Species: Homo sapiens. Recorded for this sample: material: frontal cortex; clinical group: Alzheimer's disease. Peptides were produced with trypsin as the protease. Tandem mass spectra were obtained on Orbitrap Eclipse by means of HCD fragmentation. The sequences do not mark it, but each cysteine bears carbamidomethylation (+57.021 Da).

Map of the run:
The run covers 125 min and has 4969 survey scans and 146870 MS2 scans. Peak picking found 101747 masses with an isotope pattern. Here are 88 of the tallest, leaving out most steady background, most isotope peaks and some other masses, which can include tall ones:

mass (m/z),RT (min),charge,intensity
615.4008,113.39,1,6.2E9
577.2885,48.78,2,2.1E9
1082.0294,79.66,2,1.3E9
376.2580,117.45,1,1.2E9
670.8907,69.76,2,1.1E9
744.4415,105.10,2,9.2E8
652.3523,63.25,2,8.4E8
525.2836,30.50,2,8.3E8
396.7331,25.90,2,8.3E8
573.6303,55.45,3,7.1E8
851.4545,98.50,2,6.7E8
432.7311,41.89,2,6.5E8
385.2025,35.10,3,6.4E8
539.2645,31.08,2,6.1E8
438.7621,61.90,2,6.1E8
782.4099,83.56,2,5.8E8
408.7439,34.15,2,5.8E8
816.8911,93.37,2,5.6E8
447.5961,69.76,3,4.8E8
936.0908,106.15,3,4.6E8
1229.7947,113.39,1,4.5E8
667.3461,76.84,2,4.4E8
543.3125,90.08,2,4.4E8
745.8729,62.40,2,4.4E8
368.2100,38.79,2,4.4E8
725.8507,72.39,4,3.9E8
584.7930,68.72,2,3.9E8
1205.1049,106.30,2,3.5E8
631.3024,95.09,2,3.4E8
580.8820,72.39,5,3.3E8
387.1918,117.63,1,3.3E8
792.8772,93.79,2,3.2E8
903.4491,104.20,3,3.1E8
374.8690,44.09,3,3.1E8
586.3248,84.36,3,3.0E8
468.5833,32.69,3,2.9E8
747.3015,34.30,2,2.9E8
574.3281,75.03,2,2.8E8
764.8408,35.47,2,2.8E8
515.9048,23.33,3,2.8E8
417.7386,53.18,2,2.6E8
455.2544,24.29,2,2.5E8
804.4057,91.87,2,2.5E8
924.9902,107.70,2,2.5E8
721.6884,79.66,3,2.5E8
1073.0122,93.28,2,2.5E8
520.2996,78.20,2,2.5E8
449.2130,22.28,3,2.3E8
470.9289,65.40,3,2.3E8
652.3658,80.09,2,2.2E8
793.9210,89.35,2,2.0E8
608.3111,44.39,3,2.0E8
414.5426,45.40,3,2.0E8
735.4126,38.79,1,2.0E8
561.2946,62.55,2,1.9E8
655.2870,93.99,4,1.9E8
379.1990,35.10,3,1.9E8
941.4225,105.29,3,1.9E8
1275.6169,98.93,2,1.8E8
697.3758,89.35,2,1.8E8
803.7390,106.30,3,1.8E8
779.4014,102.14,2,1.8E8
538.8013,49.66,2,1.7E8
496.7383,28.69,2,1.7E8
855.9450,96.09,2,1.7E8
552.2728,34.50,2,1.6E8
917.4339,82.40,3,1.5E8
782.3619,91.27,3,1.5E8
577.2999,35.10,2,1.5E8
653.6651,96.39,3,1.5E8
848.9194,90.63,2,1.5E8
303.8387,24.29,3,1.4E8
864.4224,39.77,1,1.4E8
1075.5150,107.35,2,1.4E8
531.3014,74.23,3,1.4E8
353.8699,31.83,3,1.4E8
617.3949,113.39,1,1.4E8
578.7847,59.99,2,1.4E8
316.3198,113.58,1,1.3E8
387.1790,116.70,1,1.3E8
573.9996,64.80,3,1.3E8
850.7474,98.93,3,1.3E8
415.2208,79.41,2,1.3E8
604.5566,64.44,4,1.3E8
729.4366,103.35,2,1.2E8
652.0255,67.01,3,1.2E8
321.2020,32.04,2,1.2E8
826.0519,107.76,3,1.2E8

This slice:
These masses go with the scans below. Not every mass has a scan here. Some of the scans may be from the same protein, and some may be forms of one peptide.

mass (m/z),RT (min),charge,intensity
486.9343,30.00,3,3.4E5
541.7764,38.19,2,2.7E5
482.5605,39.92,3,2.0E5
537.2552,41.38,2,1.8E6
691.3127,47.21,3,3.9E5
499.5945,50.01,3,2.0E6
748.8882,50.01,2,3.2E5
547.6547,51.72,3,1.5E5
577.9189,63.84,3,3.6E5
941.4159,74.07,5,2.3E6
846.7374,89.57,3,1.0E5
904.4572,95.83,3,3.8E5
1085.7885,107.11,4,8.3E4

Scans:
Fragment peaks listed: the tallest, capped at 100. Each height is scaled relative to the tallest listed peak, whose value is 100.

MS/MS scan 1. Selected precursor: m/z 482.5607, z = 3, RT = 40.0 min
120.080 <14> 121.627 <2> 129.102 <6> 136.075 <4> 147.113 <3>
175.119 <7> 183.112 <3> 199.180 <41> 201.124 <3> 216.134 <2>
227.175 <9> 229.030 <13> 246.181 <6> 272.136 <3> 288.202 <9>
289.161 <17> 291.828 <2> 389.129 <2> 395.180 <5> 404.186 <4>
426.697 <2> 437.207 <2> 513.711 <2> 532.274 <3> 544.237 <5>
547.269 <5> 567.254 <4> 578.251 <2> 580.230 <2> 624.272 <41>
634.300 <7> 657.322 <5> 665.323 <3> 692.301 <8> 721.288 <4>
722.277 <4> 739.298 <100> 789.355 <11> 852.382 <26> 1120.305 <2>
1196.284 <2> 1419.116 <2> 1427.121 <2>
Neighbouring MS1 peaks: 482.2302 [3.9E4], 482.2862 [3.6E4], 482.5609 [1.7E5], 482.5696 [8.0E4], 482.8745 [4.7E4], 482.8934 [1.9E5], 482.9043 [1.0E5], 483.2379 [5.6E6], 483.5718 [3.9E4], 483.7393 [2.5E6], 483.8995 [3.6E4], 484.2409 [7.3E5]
Plausible peptides:
#1 DEKGNLPCEDLR - 90%
From: Connector enhancer of kinase suppressor of ras 2 (CNKSR2, Q8WXI2)
Peaks accounted for:
| m/z | ion |
|---|---|
| 789.36 | y6 |
| 288.20 | y2 |
| 692.30 | y5 |
| 175.12 | y1 |
| 395.18 | y6++ |
| 544.24 | b5 |
| 657.32 | b6 |
| 532.27 | y4 |
| 513.71 | b9-NH3++ |
Further peaks fit a co-eluting peptide: LLDGYDNR (2+), giving b2 227.18, y2 289.16, y3 404.19, y4 567.25, y5 624.27, y6 739.30, y7 852.38

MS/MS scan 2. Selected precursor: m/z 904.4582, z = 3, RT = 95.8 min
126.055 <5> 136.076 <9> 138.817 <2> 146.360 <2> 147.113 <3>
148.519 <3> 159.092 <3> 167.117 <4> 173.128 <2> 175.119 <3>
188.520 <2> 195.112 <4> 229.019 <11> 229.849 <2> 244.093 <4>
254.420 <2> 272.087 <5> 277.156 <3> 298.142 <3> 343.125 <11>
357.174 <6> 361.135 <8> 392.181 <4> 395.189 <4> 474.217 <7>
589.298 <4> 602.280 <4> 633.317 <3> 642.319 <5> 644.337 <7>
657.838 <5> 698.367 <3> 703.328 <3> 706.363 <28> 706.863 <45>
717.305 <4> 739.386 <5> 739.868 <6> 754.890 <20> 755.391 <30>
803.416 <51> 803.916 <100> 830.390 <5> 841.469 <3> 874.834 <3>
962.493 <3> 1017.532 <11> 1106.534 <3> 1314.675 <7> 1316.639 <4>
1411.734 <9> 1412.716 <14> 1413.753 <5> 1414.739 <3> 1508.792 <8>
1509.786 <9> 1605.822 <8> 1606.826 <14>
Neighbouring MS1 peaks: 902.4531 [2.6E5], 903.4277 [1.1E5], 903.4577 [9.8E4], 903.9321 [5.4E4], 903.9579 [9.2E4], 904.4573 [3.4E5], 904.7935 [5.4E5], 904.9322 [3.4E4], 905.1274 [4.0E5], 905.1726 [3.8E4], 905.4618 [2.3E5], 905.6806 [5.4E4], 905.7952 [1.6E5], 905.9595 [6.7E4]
Plausible peptides:
#1 DSSALQDLYIPPPPAEPYIPRDEK - 99%
From: Connector enhancer of kinase suppressor of ras 2 (CNKSR2, Q8WXI2)
Peaks accounted for:
| m/z | ion |
|---|---|
| 803.42 | y14++ |
| 706.86 | y12++ iso1 |
| 755.39 | y13++ iso1 |
| 706.36 | y12++ |
| 754.89 | y13++ |
| 1606.83 | y14 iso1 |
| 1017.53 | y8 |
| 343.13 | b4-H2O |
| 1411.73 | y12 |
| 1509.79 | y13 iso1 |
| 136.08 | imm Y |
| 361.14 | b4 |
| 1508.79 | y13 |
| 1605.82 | y14 |
| 1314.68 | y11 |
| 644.34 | y5 |
| 474.22 | b5 |
| 357.17 | int LQD |
| 657.84 | y11++ |
| 272.09 | b3-H2O |
| 830.39 | b8 |
| 602.28 | b6 |
| 589.30 | int PPPPAE |
| 717.31 | b7 |
| 392.18 | int DLY |
| 395.19 | int PPAE |
| 1106.53 | b10 |
| 147.11 | y1 |

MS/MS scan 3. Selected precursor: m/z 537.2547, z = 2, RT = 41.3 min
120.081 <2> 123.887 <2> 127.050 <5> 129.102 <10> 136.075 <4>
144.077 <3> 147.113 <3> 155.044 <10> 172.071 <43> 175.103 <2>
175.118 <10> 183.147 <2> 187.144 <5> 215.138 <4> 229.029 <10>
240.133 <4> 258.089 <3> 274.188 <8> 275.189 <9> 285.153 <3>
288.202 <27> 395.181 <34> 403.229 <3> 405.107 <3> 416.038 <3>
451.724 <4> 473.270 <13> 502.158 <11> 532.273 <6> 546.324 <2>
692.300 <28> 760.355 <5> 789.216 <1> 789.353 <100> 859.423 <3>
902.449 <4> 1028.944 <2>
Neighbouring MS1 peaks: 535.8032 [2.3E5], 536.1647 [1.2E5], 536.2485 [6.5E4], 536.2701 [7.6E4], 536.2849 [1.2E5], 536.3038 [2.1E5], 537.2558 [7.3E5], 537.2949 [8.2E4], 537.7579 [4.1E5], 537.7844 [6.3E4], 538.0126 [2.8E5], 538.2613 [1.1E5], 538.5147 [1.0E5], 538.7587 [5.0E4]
Against scan 1, the neutral mass is about 372.17 Da lighter. Shared peaks include scan 1's y1, y2, y4, y5, y6 and y6++. Shifted by that mass: that scan's b5 to 172.07 (b2 here), b6 to 285.15 (b3 here).
Plausible peptides:
#1 GNLPCEDLR - 99%
From: Connector enhancer of kinase suppressor of ras 2 (CNKSR2, Q8WXI2)
Peaks accounted for:
| m/z | ion |
|---|---|
| 789.35 | y6 |
| 172.07 | b2 |
| 395.18 | y6++ |
| 692.30 | y5 |
| 288.20 | y2 |
| 502.16 | int PCED |
| 155.04 | b2-NH3 |
| 175.12 | y1 |
| 532.27 | y4 |
| 451.72 | y7++ |
| 902.45 | y7 |
| 258.09 | int PC |
| 285.15 | b3 |
| 403.23 | y3 |
| 144.08 | a2 |
| 405.11 | int CED |

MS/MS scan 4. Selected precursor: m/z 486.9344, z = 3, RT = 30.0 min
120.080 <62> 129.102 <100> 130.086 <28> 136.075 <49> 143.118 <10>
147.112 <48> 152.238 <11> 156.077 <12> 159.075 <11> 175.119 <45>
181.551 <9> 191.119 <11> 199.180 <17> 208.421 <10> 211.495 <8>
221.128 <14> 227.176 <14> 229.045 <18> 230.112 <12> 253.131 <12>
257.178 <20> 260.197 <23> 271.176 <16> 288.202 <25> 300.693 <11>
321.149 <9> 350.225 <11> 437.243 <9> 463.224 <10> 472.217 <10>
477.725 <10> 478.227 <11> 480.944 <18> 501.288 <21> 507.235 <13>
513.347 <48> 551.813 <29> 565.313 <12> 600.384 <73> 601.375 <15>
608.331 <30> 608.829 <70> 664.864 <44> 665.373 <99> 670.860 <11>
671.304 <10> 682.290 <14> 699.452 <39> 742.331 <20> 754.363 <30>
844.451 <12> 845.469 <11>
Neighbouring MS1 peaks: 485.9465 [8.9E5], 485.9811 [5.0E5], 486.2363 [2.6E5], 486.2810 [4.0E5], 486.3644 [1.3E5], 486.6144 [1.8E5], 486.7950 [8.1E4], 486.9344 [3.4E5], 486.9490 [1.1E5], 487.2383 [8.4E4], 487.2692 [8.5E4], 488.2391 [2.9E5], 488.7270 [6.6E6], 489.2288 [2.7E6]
Plausible peptides:
#1 QEVTGSSAVSPIRK - 90%
From: Connector enhancer of kinase suppressor of ras 2 (CNKSR2, Q8WXI2)
Peaks accounted for:
| m/z | ion |
|---|---|
| 129.10 | y1-H2O |
| 600.38 | y5 |
| 513.35 | y4 |
| 147.11 | y1 |
| 699.45 | y6 |
| 551.81 | y11++ |
| 130.09 | y1-NH3 |
| 501.29 | y10++ |
| 742.33 | b8-H2O |
| 257.18 | y4++ |
| 230.11 | a2 |
| 300.69 | y5++ |
| 350.23 | y6++ |
| 671.30 | b7-H2O |

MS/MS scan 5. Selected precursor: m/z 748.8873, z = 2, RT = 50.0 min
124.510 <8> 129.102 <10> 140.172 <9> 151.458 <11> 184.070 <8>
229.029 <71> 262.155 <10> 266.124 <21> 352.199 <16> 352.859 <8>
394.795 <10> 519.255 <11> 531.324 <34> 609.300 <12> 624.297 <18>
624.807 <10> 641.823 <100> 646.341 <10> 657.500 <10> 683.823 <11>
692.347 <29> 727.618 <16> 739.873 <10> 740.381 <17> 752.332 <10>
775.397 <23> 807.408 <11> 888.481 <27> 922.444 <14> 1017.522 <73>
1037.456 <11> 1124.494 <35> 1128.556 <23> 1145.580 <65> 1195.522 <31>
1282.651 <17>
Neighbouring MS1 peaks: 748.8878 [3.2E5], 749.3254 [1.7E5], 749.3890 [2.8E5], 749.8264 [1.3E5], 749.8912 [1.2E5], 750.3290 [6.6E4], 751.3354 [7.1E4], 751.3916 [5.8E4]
Plausible peptides:
#1 ITHQELEDLGVSR - 99%
From: Connector enhancer of kinase suppressor of ras 2 (CNKSR2, Q8WXI2)
Peaks accounted for:
| m/z | ion |
|---|---|
| 641.82 | y11++ |
| 1017.52 | y9 |
| 1145.58 | y10 |
| 531.32 | y5 |
| 692.35 | y12++ |
| 888.48 | y8 |
| 775.40 | y7 |
| 1128.56 | y10-NH3 |
| 266.12 | int HQ |
| 1282.65 | y11 |
| 740.38 | parent-NH3++ |
| 352.20 | b3 |
| 609.30 | b5 |
| 262.16 | y2 |

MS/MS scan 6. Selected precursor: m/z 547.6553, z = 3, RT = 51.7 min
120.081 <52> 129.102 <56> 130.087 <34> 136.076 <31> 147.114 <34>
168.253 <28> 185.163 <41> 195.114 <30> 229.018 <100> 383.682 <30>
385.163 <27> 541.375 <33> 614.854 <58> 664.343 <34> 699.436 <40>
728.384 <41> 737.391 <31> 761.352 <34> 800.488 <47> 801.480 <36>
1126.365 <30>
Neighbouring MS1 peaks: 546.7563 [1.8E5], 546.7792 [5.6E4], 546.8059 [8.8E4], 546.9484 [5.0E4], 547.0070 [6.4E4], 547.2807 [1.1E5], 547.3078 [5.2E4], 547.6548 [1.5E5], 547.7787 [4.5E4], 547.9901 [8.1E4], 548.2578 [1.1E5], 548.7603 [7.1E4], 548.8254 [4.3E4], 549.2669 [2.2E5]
Plausible peptides:
#1 KRPQSMLTSAPALLK - 90%
From: Connector enhancer of kinase suppressor of ras 2 (CNKSR2, Q8WXI2)
Peaks accounted for:
| m/z | ion |
|---|---|
| 129.10 | y1-H2O |
| 800.49 | y8 |
| 728.38 | b6 |
| 699.44 | y7 |
| 130.09 | y1-NH3 |
| 147.11 | y1 |
| 541.38 | y5 |

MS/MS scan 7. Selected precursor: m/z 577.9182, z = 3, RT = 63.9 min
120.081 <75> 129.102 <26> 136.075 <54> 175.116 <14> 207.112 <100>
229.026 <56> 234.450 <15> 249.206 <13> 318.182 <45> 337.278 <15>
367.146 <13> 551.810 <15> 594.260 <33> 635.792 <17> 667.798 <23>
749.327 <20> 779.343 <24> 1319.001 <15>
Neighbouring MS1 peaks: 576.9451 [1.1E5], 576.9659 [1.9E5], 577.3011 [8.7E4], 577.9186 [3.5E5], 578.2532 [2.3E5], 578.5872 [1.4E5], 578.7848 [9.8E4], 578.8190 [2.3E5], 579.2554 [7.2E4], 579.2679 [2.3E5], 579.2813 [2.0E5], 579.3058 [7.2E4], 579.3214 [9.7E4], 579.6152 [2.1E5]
Plausible peptides:
#1 SFYFAAEHLDDM[+15.9949]NR - 90%
From: Connector enhancer of kinase suppressor of ras 2 (CNKSR2, Q8WXI2)
Peaks accounted for:
| m/z | ion |
|---|---|
| 207.11 | a2 |
| 120.08 | imm F |
| 136.08 | imm Y |
| 594.26 | y10++ |
| 779.34 | y6 |
| 667.80 | y11++ |
| 749.33 | y12++ |
| 635.79 | y11-CH4SO++ |
| 175.12 | y1 |

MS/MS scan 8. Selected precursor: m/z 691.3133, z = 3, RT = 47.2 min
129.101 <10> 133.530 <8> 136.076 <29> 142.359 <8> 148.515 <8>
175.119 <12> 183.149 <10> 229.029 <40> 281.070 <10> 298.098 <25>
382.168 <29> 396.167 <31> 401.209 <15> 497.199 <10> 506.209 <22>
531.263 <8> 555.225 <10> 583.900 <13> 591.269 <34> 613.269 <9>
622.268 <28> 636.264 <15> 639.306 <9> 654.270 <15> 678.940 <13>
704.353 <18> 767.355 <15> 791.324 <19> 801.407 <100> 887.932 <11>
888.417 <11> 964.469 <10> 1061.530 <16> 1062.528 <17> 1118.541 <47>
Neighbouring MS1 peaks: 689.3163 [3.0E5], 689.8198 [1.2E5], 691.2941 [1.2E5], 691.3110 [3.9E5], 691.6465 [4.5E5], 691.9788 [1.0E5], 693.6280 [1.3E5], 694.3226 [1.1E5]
Plausible peptides:
#1 CHLQDHYGPYPLAESER - 99%
From: Connector enhancer of kinase suppressor of ras 2 (CNKSR2, Q8WXI2)
Peaks accounted for:
| m/z | ion |
|---|---|
| 801.41 | y7 |
| 1118.54 | y10 |
| 591.27 | y5 |
| 396.17 | b6++ |
| 136.08 | imm Y |
| 298.10 | b2 |
| 506.21 | b8++ |
| 791.32 | b6 |
| 704.35 | y6 |
| 1062.53 | y9 iso1 |
| 1061.53 | y9 |
| 654.27 | b5 |
| 401.21 | y7++ |
| 767.36 | y13++ |
| 636.26 | b10++ |
| 175.12 | y1 |
| 887.93 | y15++ |
| 964.47 | y8 |
| 497.20 | b8-H2O++ |
| 531.26 | y9++ |

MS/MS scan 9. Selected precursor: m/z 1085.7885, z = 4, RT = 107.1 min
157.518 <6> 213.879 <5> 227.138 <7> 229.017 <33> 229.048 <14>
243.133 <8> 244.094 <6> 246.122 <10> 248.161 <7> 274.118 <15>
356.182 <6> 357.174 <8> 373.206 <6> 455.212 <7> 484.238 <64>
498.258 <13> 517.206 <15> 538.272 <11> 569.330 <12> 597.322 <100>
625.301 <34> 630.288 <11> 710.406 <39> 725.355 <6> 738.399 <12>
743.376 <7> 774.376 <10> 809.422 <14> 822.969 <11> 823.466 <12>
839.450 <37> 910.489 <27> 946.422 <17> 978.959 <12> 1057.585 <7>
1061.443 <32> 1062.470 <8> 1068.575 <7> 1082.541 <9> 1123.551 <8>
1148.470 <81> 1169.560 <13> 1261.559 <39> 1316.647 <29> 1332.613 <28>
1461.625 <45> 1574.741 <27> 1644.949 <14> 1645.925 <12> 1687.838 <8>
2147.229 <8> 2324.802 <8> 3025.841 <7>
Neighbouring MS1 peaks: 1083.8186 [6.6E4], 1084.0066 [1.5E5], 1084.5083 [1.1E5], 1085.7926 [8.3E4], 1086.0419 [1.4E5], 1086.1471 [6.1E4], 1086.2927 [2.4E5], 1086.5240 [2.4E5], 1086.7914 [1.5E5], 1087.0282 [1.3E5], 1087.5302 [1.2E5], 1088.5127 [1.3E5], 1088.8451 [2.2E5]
Plausible peptides:
#1 SWQDLIETPLTSSGLHYLQTLPLEDSVFSDSAAISPEHR - 90%
From: Connector enhancer of kinase suppressor of ras 2 (CNKSR2, Q8WXI2)
Peaks accounted for:
| m/z | ion |
|---|---|
| 625.30 | y5 |
| 1316.65 | y12 |
| 517.21 | b4 |
| 274.12 | b2 |
| 809.42 | y7 |
| 1169.56 | y11 |
| 978.96 | y18++ |
| 738.40 | y6 |
| 538.27 | y4 |
| 630.29 | b5 |
| 246.12 | a2 |
| 1082.54 | y10 |
| 743.38 | b6 |
| 455.21 | int PLED |
| 725.36 | b6-H2O |

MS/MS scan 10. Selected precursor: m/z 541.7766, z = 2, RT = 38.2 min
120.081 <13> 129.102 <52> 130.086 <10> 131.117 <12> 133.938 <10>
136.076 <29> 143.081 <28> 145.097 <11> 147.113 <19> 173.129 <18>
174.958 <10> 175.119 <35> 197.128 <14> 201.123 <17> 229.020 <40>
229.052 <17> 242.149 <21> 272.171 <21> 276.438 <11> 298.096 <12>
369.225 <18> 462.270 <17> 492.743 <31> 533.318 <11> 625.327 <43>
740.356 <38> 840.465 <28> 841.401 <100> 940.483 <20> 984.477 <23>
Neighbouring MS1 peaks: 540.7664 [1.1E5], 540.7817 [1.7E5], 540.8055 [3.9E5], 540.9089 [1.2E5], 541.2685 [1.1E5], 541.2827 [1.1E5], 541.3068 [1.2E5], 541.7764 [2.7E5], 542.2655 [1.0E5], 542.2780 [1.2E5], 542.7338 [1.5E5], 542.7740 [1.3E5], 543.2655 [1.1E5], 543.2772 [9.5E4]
Plausible peptides:
#1 AAVTDYSVTR - 99%
From: Connector enhancer of kinase suppressor of ras 2 (CNKSR2, Q8WXI2)
Peaks accounted for:
| m/z | ion |
|---|---|
| 841.40 | y7 |
| 625.33 | y5 |
| 740.36 | y6 |
| 175.12 | y1 |
| 136.08 | imm Y |
| 143.08 | b2 |
| 242.15 | b3 |
| 940.48 | y8 |
| 173.13 | int VT-CO |
| 201.12 | int VT |
| 462.27 | y4 |

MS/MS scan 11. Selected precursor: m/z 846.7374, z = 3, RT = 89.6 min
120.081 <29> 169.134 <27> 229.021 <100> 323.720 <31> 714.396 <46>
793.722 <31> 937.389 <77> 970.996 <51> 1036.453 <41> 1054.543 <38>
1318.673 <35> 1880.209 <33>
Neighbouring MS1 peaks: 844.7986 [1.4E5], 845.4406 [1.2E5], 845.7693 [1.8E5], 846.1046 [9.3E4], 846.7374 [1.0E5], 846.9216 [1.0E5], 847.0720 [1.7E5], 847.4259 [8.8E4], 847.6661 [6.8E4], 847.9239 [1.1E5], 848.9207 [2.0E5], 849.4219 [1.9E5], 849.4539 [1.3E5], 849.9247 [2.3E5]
Plausible peptides:
#1 LRPISM[+15.9949]PVEYNWVGDYEDPNK - 60%
#2 other - 40%
From: Connector enhancer of kinase suppressor of ras 2 (CNKSR2, Q8WXI2), if the peptide is right
Peaks accounted for:
| m/z | ion |
|---|---|
| 937.39 | y8 |
| 714.40 | b6 |
| 1036.45 | y9 |

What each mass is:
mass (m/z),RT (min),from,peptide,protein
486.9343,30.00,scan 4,QEVTGSSAVSPIRK,CNKSR2
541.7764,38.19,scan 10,AAVTDYSVTR,CNKSR2
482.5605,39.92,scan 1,DEKGNLPCEDLR,CNKSR2
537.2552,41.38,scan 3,GNLPCEDLR,CNKSR2
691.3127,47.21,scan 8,CHLQDHYGPYPLAESER,CNKSR2
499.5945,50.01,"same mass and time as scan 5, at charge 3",ITHQELEDLGVSR,CNKSR2
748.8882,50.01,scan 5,ITHQELEDLGVSR,CNKSR2
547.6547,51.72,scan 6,KRPQSMLTSAPALLK,CNKSR2
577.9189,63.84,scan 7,SFYFAAEHLDDM[+15.9949]NR,CNKSR2
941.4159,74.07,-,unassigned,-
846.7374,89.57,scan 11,LRPISM[+15.9949]PVEYNWVGDYEDPNK (uncertain),"CNKSR2, if the peptide is right"
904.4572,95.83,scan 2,DSSALQDLYIPPPPAEPYIPRDEK,CNKSR2
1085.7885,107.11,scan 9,SWQDLIETPLTSSGLHYLQTLPLEDSVFSDSAAISPEHR,CNKSR2

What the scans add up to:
- Scans 1, 2, 3, 4, 5, 6, 7, 8, 9 and 10: 10 peptides of Connector enhancer of kinase suppressor of ras 2 (CNKSR2, Q8WXI2). These scans cover residues 47-59, 148-157, 295-309, 344-376, 646-659, 747-760, 767-805 and 815-831 of its 1034 residues. Scan 11 may belong here too.